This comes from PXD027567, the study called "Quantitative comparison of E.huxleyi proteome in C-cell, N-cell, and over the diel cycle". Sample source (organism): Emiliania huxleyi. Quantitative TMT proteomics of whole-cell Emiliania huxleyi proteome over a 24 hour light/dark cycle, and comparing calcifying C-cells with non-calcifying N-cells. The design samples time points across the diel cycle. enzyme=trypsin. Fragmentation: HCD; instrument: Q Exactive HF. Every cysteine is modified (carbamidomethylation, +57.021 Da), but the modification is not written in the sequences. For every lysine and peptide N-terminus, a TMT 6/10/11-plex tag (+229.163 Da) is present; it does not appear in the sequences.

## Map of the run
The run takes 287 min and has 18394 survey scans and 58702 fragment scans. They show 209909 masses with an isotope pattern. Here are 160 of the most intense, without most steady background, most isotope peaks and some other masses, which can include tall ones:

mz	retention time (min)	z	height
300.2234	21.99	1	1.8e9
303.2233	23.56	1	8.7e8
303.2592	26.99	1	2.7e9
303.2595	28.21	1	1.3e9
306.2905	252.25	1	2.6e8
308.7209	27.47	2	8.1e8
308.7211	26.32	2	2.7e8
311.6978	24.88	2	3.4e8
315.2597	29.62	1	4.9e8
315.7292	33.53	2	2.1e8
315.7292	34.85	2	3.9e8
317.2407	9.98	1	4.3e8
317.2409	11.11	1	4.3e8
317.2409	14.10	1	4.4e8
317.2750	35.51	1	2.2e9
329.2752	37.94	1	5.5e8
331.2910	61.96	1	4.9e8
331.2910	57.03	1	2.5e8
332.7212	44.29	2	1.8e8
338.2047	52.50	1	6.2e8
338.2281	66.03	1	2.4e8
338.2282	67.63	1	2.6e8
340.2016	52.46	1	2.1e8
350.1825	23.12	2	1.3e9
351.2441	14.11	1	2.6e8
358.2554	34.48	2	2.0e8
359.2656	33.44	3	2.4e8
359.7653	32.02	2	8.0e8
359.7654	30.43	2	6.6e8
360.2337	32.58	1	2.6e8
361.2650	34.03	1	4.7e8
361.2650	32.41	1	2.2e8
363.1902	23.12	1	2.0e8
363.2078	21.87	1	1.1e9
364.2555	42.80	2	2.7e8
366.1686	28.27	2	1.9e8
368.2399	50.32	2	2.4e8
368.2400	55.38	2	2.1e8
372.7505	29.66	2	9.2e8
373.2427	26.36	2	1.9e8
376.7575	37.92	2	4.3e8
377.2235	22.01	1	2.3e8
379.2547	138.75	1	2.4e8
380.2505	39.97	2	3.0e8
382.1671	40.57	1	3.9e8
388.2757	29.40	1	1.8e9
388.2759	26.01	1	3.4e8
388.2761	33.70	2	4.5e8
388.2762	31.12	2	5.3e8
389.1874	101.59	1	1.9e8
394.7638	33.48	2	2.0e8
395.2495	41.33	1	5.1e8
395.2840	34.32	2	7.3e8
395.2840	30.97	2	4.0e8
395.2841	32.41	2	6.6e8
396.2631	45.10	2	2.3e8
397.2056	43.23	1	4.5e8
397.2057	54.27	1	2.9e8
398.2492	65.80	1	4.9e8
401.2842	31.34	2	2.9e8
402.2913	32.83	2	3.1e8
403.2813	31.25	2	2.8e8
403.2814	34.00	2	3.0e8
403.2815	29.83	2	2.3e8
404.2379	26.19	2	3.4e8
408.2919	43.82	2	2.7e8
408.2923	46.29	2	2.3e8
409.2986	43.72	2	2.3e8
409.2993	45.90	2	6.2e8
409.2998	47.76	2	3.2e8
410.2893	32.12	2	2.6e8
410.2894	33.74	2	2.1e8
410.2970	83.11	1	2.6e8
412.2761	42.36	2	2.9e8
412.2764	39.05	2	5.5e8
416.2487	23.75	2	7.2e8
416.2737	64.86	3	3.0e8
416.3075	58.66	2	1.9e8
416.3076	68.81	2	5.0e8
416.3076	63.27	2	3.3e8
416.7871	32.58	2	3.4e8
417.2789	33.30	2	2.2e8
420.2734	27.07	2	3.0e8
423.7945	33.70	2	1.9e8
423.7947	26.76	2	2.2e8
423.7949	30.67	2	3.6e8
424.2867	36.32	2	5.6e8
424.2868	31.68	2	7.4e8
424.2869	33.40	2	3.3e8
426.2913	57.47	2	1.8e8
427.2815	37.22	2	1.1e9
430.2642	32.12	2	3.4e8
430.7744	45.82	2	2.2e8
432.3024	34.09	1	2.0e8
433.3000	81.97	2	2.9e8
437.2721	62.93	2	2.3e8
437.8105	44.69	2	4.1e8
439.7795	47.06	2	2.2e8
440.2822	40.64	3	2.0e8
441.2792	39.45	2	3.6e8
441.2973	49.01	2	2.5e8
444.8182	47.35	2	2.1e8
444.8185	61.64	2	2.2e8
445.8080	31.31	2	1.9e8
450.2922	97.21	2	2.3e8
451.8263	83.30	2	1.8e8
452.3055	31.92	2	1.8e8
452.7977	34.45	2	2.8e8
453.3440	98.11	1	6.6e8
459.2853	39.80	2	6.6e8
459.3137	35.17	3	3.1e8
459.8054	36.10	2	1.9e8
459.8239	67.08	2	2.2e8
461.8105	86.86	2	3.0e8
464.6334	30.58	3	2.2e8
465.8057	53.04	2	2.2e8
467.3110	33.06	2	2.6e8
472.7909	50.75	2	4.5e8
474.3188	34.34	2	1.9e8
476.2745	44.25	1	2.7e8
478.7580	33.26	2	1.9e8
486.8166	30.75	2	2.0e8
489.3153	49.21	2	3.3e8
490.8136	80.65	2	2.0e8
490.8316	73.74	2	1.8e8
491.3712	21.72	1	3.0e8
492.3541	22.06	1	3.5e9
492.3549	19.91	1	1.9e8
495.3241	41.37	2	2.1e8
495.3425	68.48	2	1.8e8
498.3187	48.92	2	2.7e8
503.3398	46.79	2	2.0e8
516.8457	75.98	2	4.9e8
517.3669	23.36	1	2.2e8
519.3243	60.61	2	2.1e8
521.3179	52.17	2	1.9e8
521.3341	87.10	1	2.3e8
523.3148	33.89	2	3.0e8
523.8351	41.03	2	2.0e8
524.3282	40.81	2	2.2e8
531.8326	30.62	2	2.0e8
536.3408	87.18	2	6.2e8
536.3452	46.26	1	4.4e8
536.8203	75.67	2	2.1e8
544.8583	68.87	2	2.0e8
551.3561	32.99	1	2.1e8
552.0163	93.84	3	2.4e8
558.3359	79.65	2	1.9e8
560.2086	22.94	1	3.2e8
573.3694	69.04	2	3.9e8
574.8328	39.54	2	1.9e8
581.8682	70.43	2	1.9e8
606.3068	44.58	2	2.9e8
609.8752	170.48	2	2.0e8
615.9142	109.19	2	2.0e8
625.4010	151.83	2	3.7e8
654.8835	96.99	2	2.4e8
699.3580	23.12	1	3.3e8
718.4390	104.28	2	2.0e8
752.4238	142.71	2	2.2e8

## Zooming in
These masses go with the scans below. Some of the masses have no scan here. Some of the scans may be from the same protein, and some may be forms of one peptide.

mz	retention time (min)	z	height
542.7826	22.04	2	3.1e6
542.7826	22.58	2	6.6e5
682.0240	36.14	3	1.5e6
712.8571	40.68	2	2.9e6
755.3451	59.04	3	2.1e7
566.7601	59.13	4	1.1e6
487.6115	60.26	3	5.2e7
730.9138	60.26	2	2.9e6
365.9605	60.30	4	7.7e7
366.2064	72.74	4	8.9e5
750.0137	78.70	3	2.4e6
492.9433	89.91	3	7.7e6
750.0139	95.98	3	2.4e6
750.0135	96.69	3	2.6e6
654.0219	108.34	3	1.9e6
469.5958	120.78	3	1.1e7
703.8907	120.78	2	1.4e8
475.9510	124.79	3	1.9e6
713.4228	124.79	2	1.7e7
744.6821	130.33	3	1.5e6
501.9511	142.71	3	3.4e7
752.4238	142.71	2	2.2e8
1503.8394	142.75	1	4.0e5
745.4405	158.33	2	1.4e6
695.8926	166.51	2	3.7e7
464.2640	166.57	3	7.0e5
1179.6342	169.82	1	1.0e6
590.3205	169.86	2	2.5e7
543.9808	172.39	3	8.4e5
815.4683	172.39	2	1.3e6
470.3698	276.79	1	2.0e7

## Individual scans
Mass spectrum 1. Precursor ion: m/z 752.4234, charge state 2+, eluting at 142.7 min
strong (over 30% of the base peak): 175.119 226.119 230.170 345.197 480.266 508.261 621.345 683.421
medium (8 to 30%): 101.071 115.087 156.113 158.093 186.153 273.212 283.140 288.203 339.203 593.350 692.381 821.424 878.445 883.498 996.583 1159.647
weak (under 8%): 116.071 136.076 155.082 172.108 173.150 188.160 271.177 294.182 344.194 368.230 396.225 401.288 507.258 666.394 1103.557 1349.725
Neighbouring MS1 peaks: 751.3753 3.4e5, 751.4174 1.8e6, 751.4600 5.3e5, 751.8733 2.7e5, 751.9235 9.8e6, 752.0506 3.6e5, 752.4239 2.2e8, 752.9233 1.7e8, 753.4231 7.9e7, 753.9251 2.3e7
Top candidate: DYIAEGPQILR
Est. probability: 99%
Fragment assignments: 175.12 [y1], 288.20 [y2], 401.29 [y3], 683.42 [y6], 883.50 [y8], 996.58 [y9], 1159.65 [y10], 345.20 [b1], 508.26 [b2], 621.35 [b3], 692.38 [b4], 821.42 [b5], 878.45 [b6], 1103.56 [b8], 158.09 [y1-17], 271.18 [y2-17], 666.39 [y6-17], 480.27 [a2], 593.35 [a3], 155.08 [GP internal], 226.12 [PQ internal], 283.14 [GPQ internal], 339.20 [PQI internal], 396.23 [GPQI internal], 101.07 [Q immonium], 136.08 [Y immonium], 230.17 [whole tag]

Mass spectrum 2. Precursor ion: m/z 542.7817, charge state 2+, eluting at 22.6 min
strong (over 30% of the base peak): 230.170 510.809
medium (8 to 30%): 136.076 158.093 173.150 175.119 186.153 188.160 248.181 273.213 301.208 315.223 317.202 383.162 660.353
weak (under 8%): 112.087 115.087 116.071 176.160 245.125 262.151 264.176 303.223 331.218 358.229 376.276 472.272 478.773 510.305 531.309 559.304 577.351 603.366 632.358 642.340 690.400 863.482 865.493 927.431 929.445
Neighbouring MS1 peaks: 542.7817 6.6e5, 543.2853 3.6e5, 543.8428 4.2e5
Top candidate: AGNSTYSR
Est. probability: 99%
Fragment assignments: 175.12 [y1], 262.15 [y2], 301.21 [b1], 358.23 [b2], 472.27 [b3], 559.30 [b4], 660.35 [b5], 158.09 [y1-17], 245.13 [y2-17], 642.34 [b5-18], 273.21 [a1], 531.31 [a4], 632.36 [a5], 112.09 [R-17 immonium], 136.08 [Y immonium], 230.17 [whole tag]

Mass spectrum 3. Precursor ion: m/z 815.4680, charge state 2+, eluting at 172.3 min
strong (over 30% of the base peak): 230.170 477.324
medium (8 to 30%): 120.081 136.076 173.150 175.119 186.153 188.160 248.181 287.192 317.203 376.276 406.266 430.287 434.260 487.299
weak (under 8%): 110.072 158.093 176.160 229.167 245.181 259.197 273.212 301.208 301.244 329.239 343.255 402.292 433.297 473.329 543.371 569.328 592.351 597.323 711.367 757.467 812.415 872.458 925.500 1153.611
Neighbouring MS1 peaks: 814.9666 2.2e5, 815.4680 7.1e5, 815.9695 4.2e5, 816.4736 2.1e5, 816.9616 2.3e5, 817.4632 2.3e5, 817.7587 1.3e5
Top candidate: GFYNTLLDTK
Est. probability: 99%
Fragment assignments: 376.28 [y1], 477.32 [y2], 592.35 [y3], 287.19 [b1], 434.26 [b2], 597.32 [b3], 711.37 [b4], 812.42 [b5], 925.50 [b6], 1153.61 [b8], 259.20 [a1], 406.27 [a2], 569.33 [a3], 120.08 [F immonium], 136.08 [Y immonium], 230.17 [whole tag]

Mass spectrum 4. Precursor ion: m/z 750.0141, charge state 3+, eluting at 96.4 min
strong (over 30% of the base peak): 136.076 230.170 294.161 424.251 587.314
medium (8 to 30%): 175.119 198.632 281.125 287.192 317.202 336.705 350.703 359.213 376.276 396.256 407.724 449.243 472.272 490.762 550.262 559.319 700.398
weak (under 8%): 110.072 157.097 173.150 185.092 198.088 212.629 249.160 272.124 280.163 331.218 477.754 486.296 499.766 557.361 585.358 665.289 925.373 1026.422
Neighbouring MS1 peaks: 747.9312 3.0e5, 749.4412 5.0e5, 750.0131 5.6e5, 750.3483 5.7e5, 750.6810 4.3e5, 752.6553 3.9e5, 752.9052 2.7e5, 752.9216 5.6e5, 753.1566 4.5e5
Top candidate: GHYLNTTAATM[Oxidation]EDMYER
Est. probability: 45%
Lower-ranked matches: GHYLNTTAATMEDM[Oxidation]YER (prob. 45%)
These differ only in where the modification sits.
Fragment assignments (top candidate): 175.12 [y1], 287.19 [b1], 424.25 [b2], 212.63 [b2^2], 587.31 [b3], 294.16 [b3^2], 700.40 [b4], 350.70 [b4^2], 407.72 [b5^2], 925.37 [y7-64], 1026.42 [y8-64], 449.24 [b6-18^2], 499.77 [b7-18^2], 396.26 [a2], 559.32 [a3], 110.07 [H immonium], 136.08 [Y immonium], 230.17 [whole tag]

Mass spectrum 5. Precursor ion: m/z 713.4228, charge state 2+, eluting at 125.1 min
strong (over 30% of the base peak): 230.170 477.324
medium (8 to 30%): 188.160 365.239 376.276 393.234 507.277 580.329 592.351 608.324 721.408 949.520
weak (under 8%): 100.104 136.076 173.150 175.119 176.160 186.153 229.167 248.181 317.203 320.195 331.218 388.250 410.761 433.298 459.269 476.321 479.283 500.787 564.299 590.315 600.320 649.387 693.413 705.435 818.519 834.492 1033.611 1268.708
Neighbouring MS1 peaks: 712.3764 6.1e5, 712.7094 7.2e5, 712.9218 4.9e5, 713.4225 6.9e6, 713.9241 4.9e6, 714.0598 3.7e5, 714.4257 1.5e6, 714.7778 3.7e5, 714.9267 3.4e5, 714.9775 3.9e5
Relative to scan 3, this peptide measures about 204.09 Da lighter. Shared peaks include that scan's y1, y2 and y3. Shifted by that mass: that scan's b3 to 393.23 (b1 here), b4 to 507.28 (b2 here), b5 to 608.32 (b3 here), b6 to 721.41 (b4 here), b8 to 949.52 (b6 here).
Top candidate: YNTLLDTK
Est. probability: 99%
Fragment assignments: 376.28 [y1], 477.32 [y2], 592.35 [y3], 705.44 [y4], 818.52 [y5], 1033.61 [y7], 393.23 [b1], 507.28 [b2], 608.32 [b3], 721.41 [b4], 834.49 [b5], 949.52 [b6], 590.32 [b3-18], 365.24 [a1], 479.28 [a2], 580.33 [a3], 693.41 [a4], 136.08 [Y immonium], 230.17 [whole tag]

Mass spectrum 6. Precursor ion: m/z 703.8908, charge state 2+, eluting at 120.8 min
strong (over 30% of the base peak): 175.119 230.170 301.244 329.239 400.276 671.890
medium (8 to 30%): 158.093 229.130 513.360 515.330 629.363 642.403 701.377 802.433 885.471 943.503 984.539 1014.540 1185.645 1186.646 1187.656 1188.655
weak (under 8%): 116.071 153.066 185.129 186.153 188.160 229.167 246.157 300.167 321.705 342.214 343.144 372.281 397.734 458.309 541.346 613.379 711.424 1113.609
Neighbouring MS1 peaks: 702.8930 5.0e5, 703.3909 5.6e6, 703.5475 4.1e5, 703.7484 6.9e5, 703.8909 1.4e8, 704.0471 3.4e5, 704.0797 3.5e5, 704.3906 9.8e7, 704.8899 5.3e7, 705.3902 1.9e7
Top candidate: VALECM[Oxidation]VLAR
Est. probability: 99%
Fragment assignments: 175.12 [y1], 246.16 [y2], 458.31 [y4], 329.24 [b1], 400.28 [b2], 513.36 [b3], 642.40 [b4], 802.43 [b5], 158.09 [y1-17], 229.13 [y2-17], 342.21 [y3-17], 541.35 [y5-64], 701.38 [y6-64], 943.50 [y8-64], 1014.54 [y9-64], 885.47 [b6-64], 984.54 [b7-64], 301.24 [a1], 372.28 [a2], 671.89 [precursor-64^2], 230.17 [whole tag]

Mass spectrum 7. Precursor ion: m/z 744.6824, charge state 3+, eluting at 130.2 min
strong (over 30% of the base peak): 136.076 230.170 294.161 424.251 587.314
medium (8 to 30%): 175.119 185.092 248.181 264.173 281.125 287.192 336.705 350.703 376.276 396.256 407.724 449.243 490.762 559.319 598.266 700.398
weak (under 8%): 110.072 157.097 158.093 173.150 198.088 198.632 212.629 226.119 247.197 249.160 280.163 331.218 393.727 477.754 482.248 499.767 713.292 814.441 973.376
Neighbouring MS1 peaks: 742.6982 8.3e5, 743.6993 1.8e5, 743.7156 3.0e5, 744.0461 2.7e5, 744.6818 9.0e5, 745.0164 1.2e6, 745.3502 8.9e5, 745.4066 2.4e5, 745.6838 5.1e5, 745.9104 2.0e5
Top candidate: GHYLNTTAATMEDMYER
Est. probability: 99%
Fragment assignments: 175.12 [y1], 598.27 [y4], 713.29 [y5], 973.38 [y7], 287.19 [b1], 424.25 [b2], 212.63 [b2^2], 587.31 [b3], 294.16 [b3^2], 700.40 [b4], 350.70 [b4^2], 814.44 [b5], 407.72 [b5^2], 158.09 [y1-17], 449.24 [b6-18^2], 499.77 [b7-18^2], 396.26 [a2], 559.32 [a3], 110.07 [H immonium], 136.08 [Y immonium], 230.17 [whole tag]

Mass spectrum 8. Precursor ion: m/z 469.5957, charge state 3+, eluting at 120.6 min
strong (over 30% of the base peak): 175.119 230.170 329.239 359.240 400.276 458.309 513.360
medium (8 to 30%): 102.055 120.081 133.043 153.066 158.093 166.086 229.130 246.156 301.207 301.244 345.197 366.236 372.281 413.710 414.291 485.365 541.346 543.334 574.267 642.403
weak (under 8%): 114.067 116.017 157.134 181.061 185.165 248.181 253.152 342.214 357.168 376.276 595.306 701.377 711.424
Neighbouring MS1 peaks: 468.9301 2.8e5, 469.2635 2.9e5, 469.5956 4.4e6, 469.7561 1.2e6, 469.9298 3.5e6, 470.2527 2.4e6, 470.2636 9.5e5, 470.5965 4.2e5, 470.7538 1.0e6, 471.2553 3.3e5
The same neutral mass as scan 6, in a different charge state and at about the same time. Shared peaks include that scan's b1, b2, b3, b4, y1, y2 and y4.
Top candidate: VALECM[Oxidation]VLAR
Est. probability: 99%
Fragment assignments: 175.12 [y1], 246.16 [y2], 359.24 [y3], 458.31 [y4], 329.24 [b1], 400.28 [b2], 513.36 [b3], 642.40 [b4], 158.09 [y1-17], 229.13 [y2-17], 342.21 [y3-17], 541.35 [y5-64], 701.38 [y6-64], 301.24 [a1], 372.28 [a2], 485.37 [a3], 102.06 [E immonium], 133.04 [C(cam) immonium], 230.17 [whole tag]

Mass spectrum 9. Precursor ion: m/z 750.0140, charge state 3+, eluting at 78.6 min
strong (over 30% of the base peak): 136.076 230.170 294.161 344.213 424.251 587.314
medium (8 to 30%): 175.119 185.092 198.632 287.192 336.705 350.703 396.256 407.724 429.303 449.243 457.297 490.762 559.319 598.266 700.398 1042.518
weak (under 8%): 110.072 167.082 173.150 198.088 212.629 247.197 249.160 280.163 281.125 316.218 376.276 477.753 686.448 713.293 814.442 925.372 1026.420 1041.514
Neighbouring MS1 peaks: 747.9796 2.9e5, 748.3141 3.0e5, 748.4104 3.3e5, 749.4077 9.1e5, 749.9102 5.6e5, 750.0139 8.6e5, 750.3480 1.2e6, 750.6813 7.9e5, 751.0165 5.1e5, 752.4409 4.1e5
Against scan 7, this peptide measures about 15.99 Da heavier. The peaks in common include that scan's b3^2, b4, b4^2, b5, b5^2, y1, y4 and y5.
Top candidate: GHYLNTTAATM[Oxidation]EDMYER
Est. probability: 99%
Fragment assignments: 175.12 [y1], 598.27 [y4], 713.29 [y5], 287.19 [b1], 424.25 [b2], 212.63 [b2^2], 587.31 [b3], 294.16 [b3^2], 700.40 [b4], 350.70 [b4^2], 814.44 [b5], 407.72 [b5^2], 925.37 [y7-64], 1026.42 [y8-64], 449.24 [b6-18^2], 396.26 [a2], 559.32 [a3], 110.07 [H immonium], 136.08 [Y immonium], 230.17 [whole tag]

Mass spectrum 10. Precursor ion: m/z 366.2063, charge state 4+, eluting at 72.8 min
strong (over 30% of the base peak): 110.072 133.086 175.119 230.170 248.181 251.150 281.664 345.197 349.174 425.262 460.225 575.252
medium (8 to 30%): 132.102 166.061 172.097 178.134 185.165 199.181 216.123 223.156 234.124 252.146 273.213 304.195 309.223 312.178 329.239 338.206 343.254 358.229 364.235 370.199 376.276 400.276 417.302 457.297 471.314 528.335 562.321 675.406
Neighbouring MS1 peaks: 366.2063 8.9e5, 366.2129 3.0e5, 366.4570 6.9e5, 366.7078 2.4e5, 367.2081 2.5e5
Top candidate: DN[Deamidated]DVILHLHR
Est. probability: 99%
Fragment assignments: 175.12 [y1], 312.18 [y2], 425.26 [y3], 562.32 [y4], 281.66 [y4^2], 675.41 [y5], 338.21 [y5^2], 345.20 [b1], 460.23 [b2], 575.25 [b3], 364.24 [ILH internal], 110.07 [H immonium], 230.17 [whole tag]

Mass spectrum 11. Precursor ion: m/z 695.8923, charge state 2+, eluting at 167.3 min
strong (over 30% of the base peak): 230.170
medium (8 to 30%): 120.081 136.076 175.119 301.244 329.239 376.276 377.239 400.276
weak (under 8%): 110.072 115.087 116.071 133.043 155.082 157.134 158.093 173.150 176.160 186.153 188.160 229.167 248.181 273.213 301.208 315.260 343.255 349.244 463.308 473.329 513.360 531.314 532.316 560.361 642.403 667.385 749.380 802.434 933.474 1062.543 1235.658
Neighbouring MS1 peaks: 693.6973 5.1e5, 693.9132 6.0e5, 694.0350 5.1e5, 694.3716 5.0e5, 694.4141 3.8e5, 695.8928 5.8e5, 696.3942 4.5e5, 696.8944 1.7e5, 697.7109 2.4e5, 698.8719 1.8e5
Against scan 8, this peptide measures about 16.00 Da lighter. The peaks in common include that scan's b1, b2, b3, b4 and y1.
Top candidate: VALECMVLAR
Est. probability: 99%
Fragment assignments: 175.12 [y1], 749.38 [y6], 1062.54 [y9], 329.24 [b1], 400.28 [b2], 513.36 [b3], 642.40 [b4], 802.43 [b5], 933.47 [b6], 158.09 [y1-17], 301.24 [a1], 133.04 [C(cam) immonium], 230.17 [whole tag]

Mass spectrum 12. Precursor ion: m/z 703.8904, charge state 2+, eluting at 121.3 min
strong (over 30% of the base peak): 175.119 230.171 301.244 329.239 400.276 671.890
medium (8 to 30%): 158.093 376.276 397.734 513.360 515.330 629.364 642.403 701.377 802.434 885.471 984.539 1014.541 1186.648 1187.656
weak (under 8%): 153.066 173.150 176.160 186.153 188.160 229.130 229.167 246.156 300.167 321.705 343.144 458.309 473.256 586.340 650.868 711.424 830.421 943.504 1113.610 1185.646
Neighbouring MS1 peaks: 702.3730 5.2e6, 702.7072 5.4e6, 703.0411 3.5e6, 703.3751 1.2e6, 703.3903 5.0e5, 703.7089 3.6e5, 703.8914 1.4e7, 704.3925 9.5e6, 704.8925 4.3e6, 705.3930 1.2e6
The same precursor as scan 6. The peaks in common include scan 6's b1, b2, b3, b4, b5, y1, y2 and y4.
Top candidate: VALECM[Oxidation]VLAR
Est. probability: 99%
Fragment assignments: 175.12 [y1], 246.16 [y2], 458.31 [y4], 329.24 [b1], 400.28 [b2], 513.36 [b3], 642.40 [b4], 802.43 [b5], 158.09 [y1-17], 229.13 [y2-17], 701.38 [y6-64], 830.42 [y7-64], 943.50 [y8-64], 1014.54 [y9-64], 885.47 [b6-64], 984.54 [b7-64], 301.24 [a1], 671.89 [precursor-64^2], 230.17 [whole tag]

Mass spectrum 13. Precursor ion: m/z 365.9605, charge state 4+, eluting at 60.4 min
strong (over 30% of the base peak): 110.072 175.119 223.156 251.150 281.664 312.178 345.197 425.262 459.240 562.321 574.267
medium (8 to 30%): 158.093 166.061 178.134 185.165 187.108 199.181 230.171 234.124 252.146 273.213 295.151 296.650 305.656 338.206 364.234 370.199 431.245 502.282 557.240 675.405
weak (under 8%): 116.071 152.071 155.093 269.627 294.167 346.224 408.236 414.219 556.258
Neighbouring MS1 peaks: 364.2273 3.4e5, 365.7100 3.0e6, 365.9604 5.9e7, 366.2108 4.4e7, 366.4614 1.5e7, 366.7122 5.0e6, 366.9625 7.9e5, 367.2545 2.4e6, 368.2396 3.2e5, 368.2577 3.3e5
Against scan 10, the neutral mass is about 0.98 Da lighter. Recurring here: scan 10's b1, y1, y2, y3, y4, y4^2, y5 and y5^2. Moved by the same mass: that scan's b2 to 459.24, b3 to 574.27.
Top candidate: DNDVILHLHR
Est. probability: 99%
Fragment assignments: 175.12 [y1], 312.18 [y2], 425.26 [y3], 562.32 [y4], 281.66 [y4^2], 675.41 [y5], 338.21 [y5^2], 345.20 [b1], 459.24 [b2], 574.27 [b3], 158.09 [y1-17], 294.17 [y2-18], 295.15 [y2-17], 408.24 [y3-17], 556.26 [b3-18], 557.24 [b3-17], 431.25 [a2], 223.16 [LH-28 internal], 251.15 [LH internal], 364.23 [ILH internal], 110.07 [H immonium], 230.17 [whole tag]

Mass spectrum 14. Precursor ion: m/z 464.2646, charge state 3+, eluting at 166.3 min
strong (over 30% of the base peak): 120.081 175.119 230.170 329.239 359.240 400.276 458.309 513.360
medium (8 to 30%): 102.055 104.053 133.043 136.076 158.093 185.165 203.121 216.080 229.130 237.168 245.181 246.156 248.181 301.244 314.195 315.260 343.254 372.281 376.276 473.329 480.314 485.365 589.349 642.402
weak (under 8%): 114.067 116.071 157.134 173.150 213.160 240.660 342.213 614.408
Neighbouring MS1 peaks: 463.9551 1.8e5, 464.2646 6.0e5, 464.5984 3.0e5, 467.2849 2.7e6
Same neutral mass as scan 11, at another charge. The peaks in common include scan 11's b1, b2, b3, b4 and y1.
Top candidate: VALECMVLAR
Est. probability: 99%
Fragment assignments: 175.12 [y1], 246.16 [y2], 359.24 [y3], 458.31 [y4], 589.35 [y5], 329.24 [b1], 400.28 [b2], 513.36 [b3], 642.40 [b4], 158.09 [y1-17], 229.13 [y2-17], 342.21 [y3-17], 301.24 [a1], 372.28 [a2], 485.37 [a3], 614.41 [a4], 185.17 [VL-28 internal], 213.16 [VL internal], 102.06 [E immonium], 104.05 [M immonium], 133.04 [C(cam) immonium], 230.17 [whole tag]

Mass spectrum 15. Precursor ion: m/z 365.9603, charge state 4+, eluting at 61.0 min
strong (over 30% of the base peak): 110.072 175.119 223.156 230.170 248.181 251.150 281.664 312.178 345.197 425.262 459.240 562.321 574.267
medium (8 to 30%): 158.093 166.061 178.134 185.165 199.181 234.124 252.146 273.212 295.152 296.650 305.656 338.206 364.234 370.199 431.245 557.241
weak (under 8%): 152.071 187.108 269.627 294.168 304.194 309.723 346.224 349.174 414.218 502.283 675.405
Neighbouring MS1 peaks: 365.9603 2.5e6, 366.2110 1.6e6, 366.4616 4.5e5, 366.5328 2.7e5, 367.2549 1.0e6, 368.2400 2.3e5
The same precursor as scan 13. The peaks in common include that scan's b3, y1, y2, y3, y4, y4^2, y5 and y5^2.
Top candidate: DNDVILHLHR
Est. probability: 99%
Fragment assignments: 175.12 [y1], 312.18 [y2], 425.26 [y3], 562.32 [y4], 281.66 [y4^2], 675.41 [y5], 338.21 [y5^2], 345.20 [b1], 459.24 [b2], 574.27 [b3], 158.09 [y1-17], 294.17 [y2-18], 295.15 [y2-17], 557.24 [b3-17], 431.25 [a2], 223.16 [LH-28 internal], 251.15 [LH internal], 364.23 [ILH internal], 110.07 [H immonium], 230.17 [whole tag]

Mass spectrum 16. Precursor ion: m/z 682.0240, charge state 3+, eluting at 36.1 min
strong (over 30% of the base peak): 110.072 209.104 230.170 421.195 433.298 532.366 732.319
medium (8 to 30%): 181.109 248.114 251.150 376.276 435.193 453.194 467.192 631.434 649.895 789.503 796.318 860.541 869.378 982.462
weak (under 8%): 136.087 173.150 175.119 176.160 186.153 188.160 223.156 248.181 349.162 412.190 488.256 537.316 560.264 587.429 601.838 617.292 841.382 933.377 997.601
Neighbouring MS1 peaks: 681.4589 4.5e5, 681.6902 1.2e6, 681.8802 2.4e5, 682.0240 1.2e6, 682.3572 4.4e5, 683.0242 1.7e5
Top candidate: M[Oxidation]SGCDHIHAGTVVGK selected as M+1
Est. probability: 99%
Fragment assignments: 376.28 [y1], 433.30 [y2], 532.37 [y3], 631.43 [y4], 789.50 [y6], 860.54 [y7], 997.60 [y8], 796.32 [b5], 933.38 [b6], 467.19 [b6^2], 617.29 [b4-64], 732.32 [b5-64], 869.38 [b6-64], 982.46 [b7-64], 181.11 [HA-28 internal], 209.10 [HA internal], 223.16 [HI-28 internal], 251.15 [HI internal], 110.07 [H immonium], 230.17 [whole tag]

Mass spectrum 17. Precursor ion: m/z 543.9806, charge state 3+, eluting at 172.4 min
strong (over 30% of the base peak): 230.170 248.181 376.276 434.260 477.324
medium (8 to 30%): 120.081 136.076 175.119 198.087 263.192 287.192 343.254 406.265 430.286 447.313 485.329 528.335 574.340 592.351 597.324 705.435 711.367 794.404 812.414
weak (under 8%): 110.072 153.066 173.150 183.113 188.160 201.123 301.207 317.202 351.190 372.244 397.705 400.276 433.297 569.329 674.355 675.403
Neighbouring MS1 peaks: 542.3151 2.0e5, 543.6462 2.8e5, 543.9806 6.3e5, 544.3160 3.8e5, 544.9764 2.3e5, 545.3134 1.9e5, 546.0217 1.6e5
The same neutral mass as scan 3, at another charge and at about the same time. Recurring here: scan 3's b1, b2, b3, b4, b5, y1, y2 and y3.
Top candidate: GFYNTLLDTK
Est. probability: 99%
Fragment assignments: 376.28 [y1], 477.32 [y2], 592.35 [y3], 705.44 [y4], 287.19 [b1], 434.26 [b2], 597.32 [b3], 711.37 [b4], 812.41 [b5], 574.34 [y3-18], 794.40 [b5-18], 406.27 [a2], 569.33 [a3], 120.08 [F immonium], 136.08 [Y immonium], 230.17 [whole tag]

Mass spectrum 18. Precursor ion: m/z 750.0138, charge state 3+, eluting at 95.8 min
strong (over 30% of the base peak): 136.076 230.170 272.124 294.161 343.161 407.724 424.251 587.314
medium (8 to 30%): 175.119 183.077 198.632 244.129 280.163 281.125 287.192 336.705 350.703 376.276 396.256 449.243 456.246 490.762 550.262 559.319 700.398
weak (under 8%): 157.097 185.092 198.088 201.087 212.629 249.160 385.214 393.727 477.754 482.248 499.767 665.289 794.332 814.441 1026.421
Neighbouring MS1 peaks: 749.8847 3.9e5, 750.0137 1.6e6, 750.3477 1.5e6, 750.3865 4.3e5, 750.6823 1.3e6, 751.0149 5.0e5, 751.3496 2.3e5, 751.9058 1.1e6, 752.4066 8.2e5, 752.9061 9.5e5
Top candidate: GHYLNTTAATMEDM[Oxidation]YER
Est. probability: 45%
Lower-ranked matches: GHYLNTTAATM[Oxidation]EDMYER (prob. 45%)
These differ only in where the modification sits.
Fragment assignments (top candidate): 175.12 [y1], 287.19 [b1], 424.25 [b2], 212.63 [b2^2], 587.31 [b3], 294.16 [b3^2], 700.40 [b4], 350.70 [b4^2], 814.44 [b5], 407.72 [b5^2], 550.26 [y4-64], 665.29 [y5-64], 794.33 [y6-64], 1026.42 [y8-64], 449.24 [b6-18^2], 499.77 [b7-18^2], 396.26 [a2], 559.32 [a3], 244.13 [TAA internal], 136.08 [Y immonium], 230.17 [whole tag]

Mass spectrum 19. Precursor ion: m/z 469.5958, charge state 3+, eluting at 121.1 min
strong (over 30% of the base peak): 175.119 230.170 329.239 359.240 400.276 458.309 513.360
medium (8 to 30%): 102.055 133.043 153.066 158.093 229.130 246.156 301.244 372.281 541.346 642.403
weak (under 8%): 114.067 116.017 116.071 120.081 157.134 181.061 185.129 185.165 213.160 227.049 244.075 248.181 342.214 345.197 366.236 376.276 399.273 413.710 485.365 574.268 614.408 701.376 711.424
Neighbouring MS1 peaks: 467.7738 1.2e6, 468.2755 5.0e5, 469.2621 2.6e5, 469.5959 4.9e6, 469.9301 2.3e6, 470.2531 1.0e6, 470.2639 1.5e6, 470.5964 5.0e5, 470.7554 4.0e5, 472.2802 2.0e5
Same precursor as scan 8. The peaks in common include that scan's b1, b2, b3, b4, y1, y2, y3 and y4.
Top candidate: VALECM[Oxidation]VLAR
Est. probability: 99%
Fragment assignments: 175.12 [y1], 246.16 [y2], 359.24 [y3], 458.31 [y4], 329.24 [b1], 400.28 [b2], 513.36 [b3], 642.40 [b4], 158.09 [y1-17], 229.13 [y2-17], 342.21 [y3-17], 541.35 [y5-64], 701.38 [y6-64], 301.24 [a1], 372.28 [a2], 485.37 [a3], 614.41 [a4], 157.13 [AL-28 internal], 185.13 [AL internal], 185.17 [VL-28 internal], 213.16 [VL internal], 102.06 [E immonium], 133.04 [C(cam) immonium], 230.17 [whole tag]

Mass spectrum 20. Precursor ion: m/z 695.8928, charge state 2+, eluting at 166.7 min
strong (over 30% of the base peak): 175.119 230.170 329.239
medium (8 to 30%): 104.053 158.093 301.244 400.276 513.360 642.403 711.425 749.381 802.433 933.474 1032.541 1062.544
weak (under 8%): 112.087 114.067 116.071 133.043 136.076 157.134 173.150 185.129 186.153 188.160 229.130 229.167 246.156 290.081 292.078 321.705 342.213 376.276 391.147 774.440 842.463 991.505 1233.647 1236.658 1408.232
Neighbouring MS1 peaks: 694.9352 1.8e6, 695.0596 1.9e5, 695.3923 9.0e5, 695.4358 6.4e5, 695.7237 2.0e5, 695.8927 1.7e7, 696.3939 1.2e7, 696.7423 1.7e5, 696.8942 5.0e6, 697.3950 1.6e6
The same neutral mass as scan 14, at another charge and at about the same time. Shared peaks include scan 14's b1, b2, b3, b4, y1 and y2.
Top candidate: VALECMVLAR
Est. probability: 99%
Fragment assignments: 175.12 [y1], 246.16 [y2], 749.38 [y6], 991.51 [y8], 1062.54 [y9], 329.24 [b1], 400.28 [b2], 513.36 [b3], 642.40 [b4], 802.43 [b5], 933.47 [b6], 1032.54 [b7], 158.09 [y1-17], 229.13 [y2-17], 342.21 [y3-17], 301.24 [a1], 774.44 [a5], 157.13 [AL-28 internal], 185.13 [AL internal], 290.08 [EC internal], 292.08 [CM internal], 391.15 [CMV internal], 104.05 [M immonium], 112.09 [R-17 immonium], 133.04 [C(cam) immonium], 230.17 [whole tag]

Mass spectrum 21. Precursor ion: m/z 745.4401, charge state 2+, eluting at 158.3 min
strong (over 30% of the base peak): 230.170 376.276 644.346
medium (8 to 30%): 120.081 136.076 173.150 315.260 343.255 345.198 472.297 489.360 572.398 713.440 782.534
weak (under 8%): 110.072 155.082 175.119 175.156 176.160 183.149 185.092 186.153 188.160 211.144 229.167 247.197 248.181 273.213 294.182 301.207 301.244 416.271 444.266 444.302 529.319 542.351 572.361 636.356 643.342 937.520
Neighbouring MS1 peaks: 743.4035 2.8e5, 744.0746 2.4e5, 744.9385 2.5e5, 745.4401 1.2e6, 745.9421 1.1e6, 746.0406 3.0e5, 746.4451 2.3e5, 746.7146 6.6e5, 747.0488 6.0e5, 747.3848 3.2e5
Top candidate: LEGDPLM[Oxidation]IK
Est. probability: 99%
Fragment assignments: 376.28 [y1], 489.36 [y2], 343.26 [b1], 472.30 [b2], 529.32 [b3], 644.35 [b4], 572.40 [y3-64], 782.53 [y5-64], 937.52 [b7-64], 315.26 [a1], 444.30 [a2], 713.44 [precursor-64^2], 230.17 [whole tag]

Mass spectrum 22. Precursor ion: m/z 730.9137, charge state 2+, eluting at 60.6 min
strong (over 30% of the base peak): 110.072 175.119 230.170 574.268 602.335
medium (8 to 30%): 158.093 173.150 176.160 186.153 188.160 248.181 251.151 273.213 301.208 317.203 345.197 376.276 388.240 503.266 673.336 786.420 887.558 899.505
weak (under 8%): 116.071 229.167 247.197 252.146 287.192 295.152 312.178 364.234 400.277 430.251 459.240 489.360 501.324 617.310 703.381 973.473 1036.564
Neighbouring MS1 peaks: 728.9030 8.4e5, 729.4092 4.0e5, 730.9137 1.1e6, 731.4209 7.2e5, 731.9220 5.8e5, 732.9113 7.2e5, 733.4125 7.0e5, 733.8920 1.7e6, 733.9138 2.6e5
The same neutral mass as scan 13, at another charge and at about the same time. Shared peaks include scan 13's b1, b2, b3, y1 and y2.
Top candidate: DNDVILHLHR
Est. probability: 99%
Fragment assignments: 175.12 [y1], 312.18 [y2], 887.56 [y7], 345.20 [b1], 459.24 [b2], 574.27 [b3], 673.34 [b4], 786.42 [b5], 899.51 [b6], 1036.56 [b7], 158.09 [y1-17], 295.15 [y2-17], 317.20 [a1], 251.15 [LH internal], 364.23 [ILH internal], 110.07 [H immonium], 230.17 [whole tag]

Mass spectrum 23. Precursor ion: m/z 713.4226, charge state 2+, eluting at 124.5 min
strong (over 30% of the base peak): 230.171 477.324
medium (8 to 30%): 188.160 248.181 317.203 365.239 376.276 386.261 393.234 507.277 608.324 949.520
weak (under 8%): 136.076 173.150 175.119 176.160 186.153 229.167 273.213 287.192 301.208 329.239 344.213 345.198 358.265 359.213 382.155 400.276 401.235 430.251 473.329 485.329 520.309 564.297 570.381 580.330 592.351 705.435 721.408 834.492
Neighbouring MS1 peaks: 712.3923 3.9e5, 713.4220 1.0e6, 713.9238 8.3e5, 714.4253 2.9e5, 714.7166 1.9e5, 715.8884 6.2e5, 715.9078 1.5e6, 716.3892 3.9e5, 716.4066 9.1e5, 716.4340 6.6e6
Same precursor as scan 5. Recurring here: scan 5's b3, b4, b5, b6, y1, y2, y3 and y4.
Top candidate: YNTLLDTK
Est. probability: 99%
Fragment assignments: 376.28 [y1], 477.32 [y2], 592.35 [y3], 705.44 [y4], 393.23 [b1], 507.28 [b2], 608.32 [b3], 721.41 [b4], 834.49 [b5], 949.52 [b6], 358.27 [y1-18], 344.21 [y4-18^2], 365.24 [a1], 580.33 [a3], 136.08 [Y immonium], 230.17 [whole tag]

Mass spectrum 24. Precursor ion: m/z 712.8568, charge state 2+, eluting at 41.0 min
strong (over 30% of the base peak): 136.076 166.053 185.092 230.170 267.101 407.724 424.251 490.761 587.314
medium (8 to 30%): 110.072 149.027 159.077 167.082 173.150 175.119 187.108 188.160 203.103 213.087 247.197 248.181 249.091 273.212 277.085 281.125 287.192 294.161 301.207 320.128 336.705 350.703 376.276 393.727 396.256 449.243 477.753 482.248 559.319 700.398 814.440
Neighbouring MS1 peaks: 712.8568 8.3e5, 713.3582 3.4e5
Against scan 9, the neutral mass is about 823.32 Da lighter. Shared peaks include scan 9's b1, b2, b3, b4, b5 and b5^2.
Top candidate: GHYLNTTAATM[Oxidation]
Est. probability: 99%
Fragment assignments: 166.05 [y1], 267.10 [y2], 287.19 [b1], 424.25 [b2], 587.31 [b3], 700.40 [b4], 814.44 [b5], 407.72 [b5^2], 203.10 [y2-64], 249.09 [y2-18], 320.13 [y3-18], 449.24 [b6-18^2], 396.26 [a2], 559.32 [a3], 110.07 [H immonium], 136.08 [Y immonium], 230.17 [whole tag]

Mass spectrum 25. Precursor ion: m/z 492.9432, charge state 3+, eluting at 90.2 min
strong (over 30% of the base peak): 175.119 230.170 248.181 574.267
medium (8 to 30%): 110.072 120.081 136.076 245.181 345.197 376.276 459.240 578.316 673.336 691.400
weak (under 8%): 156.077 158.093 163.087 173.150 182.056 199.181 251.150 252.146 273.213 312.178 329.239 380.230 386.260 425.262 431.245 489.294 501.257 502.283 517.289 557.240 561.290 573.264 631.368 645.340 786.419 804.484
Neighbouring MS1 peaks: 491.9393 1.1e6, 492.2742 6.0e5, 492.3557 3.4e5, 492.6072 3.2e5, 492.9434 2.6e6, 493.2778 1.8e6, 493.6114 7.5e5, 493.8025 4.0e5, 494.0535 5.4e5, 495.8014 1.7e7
Relative to scan 13, the neutral mass is about 15.99 Da heavier. Recurring here: that scan's b1, b2, b3, y1, y2 and y3. Shifted by that mass: scan 13's y4 to 578.32, y5 to 691.40.
Top candidate: DNDVILH[Oxidation]LHR
Est. probability: 90%
Fragment assignments: 175.12 [y1], 312.18 [y2], 425.26 [y3], 578.32 [y4], 691.40 [y5], 804.48 [y6], 345.20 [b1], 459.24 [b2], 574.27 [b3], 673.34 [b4], 786.42 [b5], 158.09 [y1-17], 561.29 [y4-17], 557.24 [b3-17], 431.25 [a2], 645.34 [a4], 251.15 [LH internal], 380.23 [ILH[Oxidation] internal], 517.29 [LH[Oxidation]LH internal], 110.07 [H immonium], 230.17 [whole tag]

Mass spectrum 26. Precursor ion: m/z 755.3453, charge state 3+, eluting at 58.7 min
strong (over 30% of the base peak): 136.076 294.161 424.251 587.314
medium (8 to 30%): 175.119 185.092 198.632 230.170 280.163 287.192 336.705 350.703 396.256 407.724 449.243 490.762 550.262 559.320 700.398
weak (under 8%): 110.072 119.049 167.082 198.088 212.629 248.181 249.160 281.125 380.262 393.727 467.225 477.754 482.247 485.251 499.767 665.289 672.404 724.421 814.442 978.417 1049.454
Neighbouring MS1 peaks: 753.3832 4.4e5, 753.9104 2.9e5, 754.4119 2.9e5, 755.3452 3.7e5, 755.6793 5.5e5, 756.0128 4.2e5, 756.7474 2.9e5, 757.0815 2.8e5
Relative to scan 9, the neutral mass is about 15.99 Da heavier. Shared peaks include that scan's b2^2, b3, b3^2, b4, b4^2, b5, b5^2 and y1.
Top candidate: GHYLNTTAATM[Oxidation]EDM[Oxidation]YER
Est. probability: 90%
Fragment assignments: 175.12 [y1], 467.23 [y3], 287.19 [b1], 424.25 [b2], 212.63 [b2^2], 587.31 [b3], 294.16 [b3^2], 700.40 [b4], 350.70 [b4^2], 814.44 [b5], 407.72 [b5^2], 550.26 [y4-64], 665.29 [y5-64], 449.24 [b6-18^2], 499.77 [b7-18^2], 396.26 [a2], 559.32 [a3], 672.40 [a4], 110.07 [H immonium], 136.08 [Y immonium], 230.17 [whole tag]

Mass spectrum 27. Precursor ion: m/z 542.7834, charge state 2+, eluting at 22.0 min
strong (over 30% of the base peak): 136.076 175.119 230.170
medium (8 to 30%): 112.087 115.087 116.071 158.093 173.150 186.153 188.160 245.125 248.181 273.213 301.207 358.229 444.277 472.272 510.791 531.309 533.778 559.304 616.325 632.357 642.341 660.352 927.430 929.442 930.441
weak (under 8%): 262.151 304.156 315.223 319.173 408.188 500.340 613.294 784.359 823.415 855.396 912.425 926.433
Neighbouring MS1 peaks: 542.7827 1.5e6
Same precursor as scan 2. The peaks in common include scan 2's b1, b2, b3, b4, b5, y1 and y2.
Top candidate: AGNSTYSR
Est. probability: 99%
Fragment assignments: 175.12 [y1], 262.15 [y2], 613.29 [y5], 784.36 [y7], 301.21 [b1], 358.23 [b2], 472.27 [b3], 559.30 [b4], 660.35 [b5], 823.42 [b6], 158.09 [y1-17], 245.13 [y2-17], 408.19 [y3-17], 642.34 [b5-18], 273.21 [a1], 444.28 [a3], 531.31 [a4], 632.36 [a5], 533.78 [precursor-18^2], 112.09 [R-17 immonium], 136.08 [Y immonium], 230.17 [whole tag]

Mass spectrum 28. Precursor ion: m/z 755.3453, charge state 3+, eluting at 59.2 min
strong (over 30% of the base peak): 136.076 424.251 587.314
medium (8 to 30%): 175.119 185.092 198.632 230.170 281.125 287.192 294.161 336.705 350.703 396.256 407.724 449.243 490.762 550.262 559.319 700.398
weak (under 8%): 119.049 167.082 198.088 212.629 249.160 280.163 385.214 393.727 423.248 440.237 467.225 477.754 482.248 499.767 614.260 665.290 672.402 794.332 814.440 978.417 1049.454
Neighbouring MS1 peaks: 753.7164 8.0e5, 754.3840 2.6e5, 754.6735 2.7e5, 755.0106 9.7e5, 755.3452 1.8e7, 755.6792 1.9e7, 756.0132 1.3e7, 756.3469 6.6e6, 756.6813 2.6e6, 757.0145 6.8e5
The same precursor as scan 26. Shared peaks include that scan's b3, b3^2, b4, b4^2, b5, b5^2, y1 and y3.
Top candidate: GHYLNTTAATM[Oxidation]EDM[Oxidation]YER
Est. probability: 99%
Fragment assignments: 175.12 [y1], 467.23 [y3], 614.26 [y4], 287.19 [b1], 424.25 [b2], 212.63 [b2^2], 587.31 [b3], 294.16 [b3^2], 700.40 [b4], 350.70 [b4^2], 814.44 [b5], 407.72 [b5^2], 550.26 [y4-64], 665.29 [y5-64], 794.33 [y6-64], 449.24 [b6-18^2], 499.77 [b7-18^2], 396.26 [a2], 559.32 [a3], 672.40 [a4], 136.08 [Y immonium], 230.17 [whole tag]

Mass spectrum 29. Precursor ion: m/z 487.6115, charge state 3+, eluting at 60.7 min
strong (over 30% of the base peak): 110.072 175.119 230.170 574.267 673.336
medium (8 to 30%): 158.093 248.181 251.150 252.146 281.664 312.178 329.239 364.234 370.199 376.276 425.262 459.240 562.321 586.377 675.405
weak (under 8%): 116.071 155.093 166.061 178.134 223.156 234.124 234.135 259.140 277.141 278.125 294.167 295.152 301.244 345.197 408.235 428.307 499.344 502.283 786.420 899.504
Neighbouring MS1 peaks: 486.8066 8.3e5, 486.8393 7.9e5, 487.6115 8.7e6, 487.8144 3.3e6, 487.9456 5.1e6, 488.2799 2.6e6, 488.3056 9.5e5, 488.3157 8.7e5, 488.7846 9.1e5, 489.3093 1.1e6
The same neutral mass as scan 22, in a different charge state and at about the same time. Shared peaks include that scan's b1, b2, b3, b4, b5, b6, y1 and y2.
Top candidate: DNDVILHLHR
Est. probability: 99%
Fragment assignments: 175.12 [y1], 312.18 [y2], 425.26 [y3], 562.32 [y4], 281.66 [y4^2], 675.41 [y5], 345.20 [b1], 459.24 [b2], 574.27 [b3], 673.34 [b4], 786.42 [b5], 899.50 [b6], 158.09 [y1-17], 294.17 [y2-18], 295.15 [y2-17], 408.24 [y3-17], 223.16 [LH-28 internal], 251.15 [LH internal], 364.23 [ILH internal], 110.07 [H immonium], 230.17 [whole tag]

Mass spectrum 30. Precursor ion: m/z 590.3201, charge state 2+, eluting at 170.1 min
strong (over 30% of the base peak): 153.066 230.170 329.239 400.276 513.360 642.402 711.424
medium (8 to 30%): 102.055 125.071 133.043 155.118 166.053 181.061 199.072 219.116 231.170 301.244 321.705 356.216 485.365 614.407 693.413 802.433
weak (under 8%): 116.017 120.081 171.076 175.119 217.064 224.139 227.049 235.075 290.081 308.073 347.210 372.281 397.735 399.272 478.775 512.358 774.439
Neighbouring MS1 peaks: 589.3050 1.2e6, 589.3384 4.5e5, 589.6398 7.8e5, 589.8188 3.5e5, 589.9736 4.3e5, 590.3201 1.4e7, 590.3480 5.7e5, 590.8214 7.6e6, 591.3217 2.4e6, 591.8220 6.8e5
Against scan 8, this peptide measures about 227.14 Da lighter. Recurring here: scan 8's b1, b2, b3 and b4. Shifted by that mass: scan 8's y4 to 231.17 (y2 here).
Top candidate: VALECM[Oxidation]VL
Est. probability: 99%
Fragment assignments: 231.17 [y2], 329.24 [b1], 400.28 [b2], 513.36 [b3], 642.40 [b4], 802.43 [b5], 301.24 [a1], 372.28 [a2], 485.37 [a3], 614.41 [a4], 774.44 [a5], 290.08 [EC internal], 308.07 [CM[Oxidation] internal], 102.06 [E immonium], 133.04 [C(cam) immonium], 230.17 [whole tag]

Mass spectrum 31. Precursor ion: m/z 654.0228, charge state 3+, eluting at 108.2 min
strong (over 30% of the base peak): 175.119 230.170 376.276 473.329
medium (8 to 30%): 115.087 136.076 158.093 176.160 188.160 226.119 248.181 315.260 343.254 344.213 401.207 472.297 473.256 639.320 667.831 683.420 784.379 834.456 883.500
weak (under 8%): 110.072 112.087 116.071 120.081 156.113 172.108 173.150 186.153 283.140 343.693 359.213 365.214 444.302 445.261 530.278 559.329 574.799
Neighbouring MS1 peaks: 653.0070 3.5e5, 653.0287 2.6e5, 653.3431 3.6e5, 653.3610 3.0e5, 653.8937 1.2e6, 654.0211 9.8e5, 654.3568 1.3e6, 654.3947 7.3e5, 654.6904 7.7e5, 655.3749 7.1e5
Against scan 1, this peptide measures about 456.21 Da heavier. Shared peaks include scan 1's y1, y6 and y8.
Top candidate: NEGRDYIAEGPQILR
Est. probability: 99%
Fragment assignments: 175.12 [y1], 683.42 [y6], 883.50 [y8], 344.21 [b1], 473.26 [b2], 530.28 [b3], 343.69 [b4^2], 401.21 [b5^2], 574.80 [b8^2], 639.32 [b9^2], 667.83 [b10^2], 158.09 [y1-17], 784.38 [b5-17], 445.26 [a2], 283.14 [GPQ internal], 112.09 [R-17 immonium], 136.08 [Y immonium], 230.17 [whole tag]

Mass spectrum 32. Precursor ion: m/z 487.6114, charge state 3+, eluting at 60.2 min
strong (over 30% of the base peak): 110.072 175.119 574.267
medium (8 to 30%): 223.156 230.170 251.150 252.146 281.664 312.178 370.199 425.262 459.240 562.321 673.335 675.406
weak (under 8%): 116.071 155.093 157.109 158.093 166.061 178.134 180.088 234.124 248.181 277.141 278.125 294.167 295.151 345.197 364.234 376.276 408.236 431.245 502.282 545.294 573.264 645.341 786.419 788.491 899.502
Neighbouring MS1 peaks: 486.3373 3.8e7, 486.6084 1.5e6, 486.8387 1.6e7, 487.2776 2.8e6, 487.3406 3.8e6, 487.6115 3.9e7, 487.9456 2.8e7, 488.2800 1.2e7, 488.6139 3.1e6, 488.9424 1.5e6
The same neutral mass as scan 15, in a different charge state. The peaks in common include that scan's b2, b3, y1, y2, y3, y4, y4^2 and y5.
Top candidate: DNDVILHLHR
Est. probability: 99%
Fragment assignments: 175.12 [y1], 312.18 [y2], 425.26 [y3], 562.32 [y4], 281.66 [y4^2], 675.41 [y5], 788.49 [y6], 345.20 [b1], 459.24 [b2], 574.27 [b3], 673.34 [b4], 786.42 [b5], 899.50 [b6], 157.11 [y1-18], 158.09 [y1-17], 294.17 [y2-18], 295.15 [y2-17], 408.24 [y3-17], 545.29 [y4-17], 431.25 [a2], 645.34 [a4], 223.16 [LH-28 internal], 251.15 [LH internal], 364.23 [ILH internal], 110.07 [H immonium], 230.17 [whole tag]

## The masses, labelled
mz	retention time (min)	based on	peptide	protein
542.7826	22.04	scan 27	AGNSTYSR	rbcL
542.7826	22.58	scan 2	AGNSTYSR	rbcL
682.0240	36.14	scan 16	M[Oxidation]SGCDHIHAGTVVGK selected as M+1	rbcL
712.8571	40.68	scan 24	GHYLNTTAATM[Oxidation]	rbcL
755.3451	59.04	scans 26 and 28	GHYLNTTAATM[Oxidation]EDM[Oxidation]YER	rbcL
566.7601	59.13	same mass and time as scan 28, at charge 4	GHYLNTTAATM[Oxidation]EDM[Oxidation]YER	rbcL
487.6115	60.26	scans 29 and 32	DNDVILHLHR	rbcL
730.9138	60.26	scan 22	DNDVILHLHR	rbcL
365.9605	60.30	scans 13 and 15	DNDVILHLHR	rbcL
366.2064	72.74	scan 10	DN[Deamidated]DVILHLHR	rbcL
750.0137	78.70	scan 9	GHYLNTTAATM[Oxidation]EDMYER	rbcL
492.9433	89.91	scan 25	DNDVILH[Oxidation]LHR	rbcL
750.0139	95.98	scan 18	GHYLNTTAATMEDM[Oxidation]YER (site uncertain)	rbcL
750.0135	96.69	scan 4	GHYLNTTAATM[Oxidation]EDMYER (site uncertain)	rbcL
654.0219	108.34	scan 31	NEGRDYIAEGPQILR	rbcL
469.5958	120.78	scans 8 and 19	VALECM[Oxidation]VLAR	rbcL
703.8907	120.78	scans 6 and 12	VALECM[Oxidation]VLAR	rbcL
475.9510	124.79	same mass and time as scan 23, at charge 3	YNTLLDTK	rbcL
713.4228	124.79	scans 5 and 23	YNTLLDTK	rbcL
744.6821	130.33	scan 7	GHYLNTTAATMEDMYER	rbcL
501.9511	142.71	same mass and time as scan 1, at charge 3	DYIAEGPQILR	rbcL
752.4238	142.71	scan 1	DYIAEGPQILR	rbcL
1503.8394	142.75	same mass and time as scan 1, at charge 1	DYIAEGPQILR	rbcL
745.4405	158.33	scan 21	LEGDPLM[Oxidation]IK	rbcL
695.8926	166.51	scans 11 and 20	VALECMVLAR	rbcL
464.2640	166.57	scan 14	VALECMVLAR	rbcL
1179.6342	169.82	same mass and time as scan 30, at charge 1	VALECM[Oxidation]VL	rbcL
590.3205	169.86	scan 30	VALECM[Oxidation]VL	rbcL
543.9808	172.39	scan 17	GFYNTLLDTK	rbcL
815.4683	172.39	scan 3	GFYNTLLDTK	rbcL
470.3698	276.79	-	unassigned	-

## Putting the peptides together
- Scans 1, 2, 3, 4, 5, 6, 7, 8, 9, 10, 11, 12, 13, 14, 15, 16, 17, 18, 19, 20, 21, 22, 23, 24, 25, 26, 27, 28, 29, 30, 31 and 32: 12 peptides of Ribulose bisphosphate carboxylase large chain (rbcL, Q4G3F4). These scans cover residues 241-257, 289-306, 323-356 and 425-449 of its 488 residues.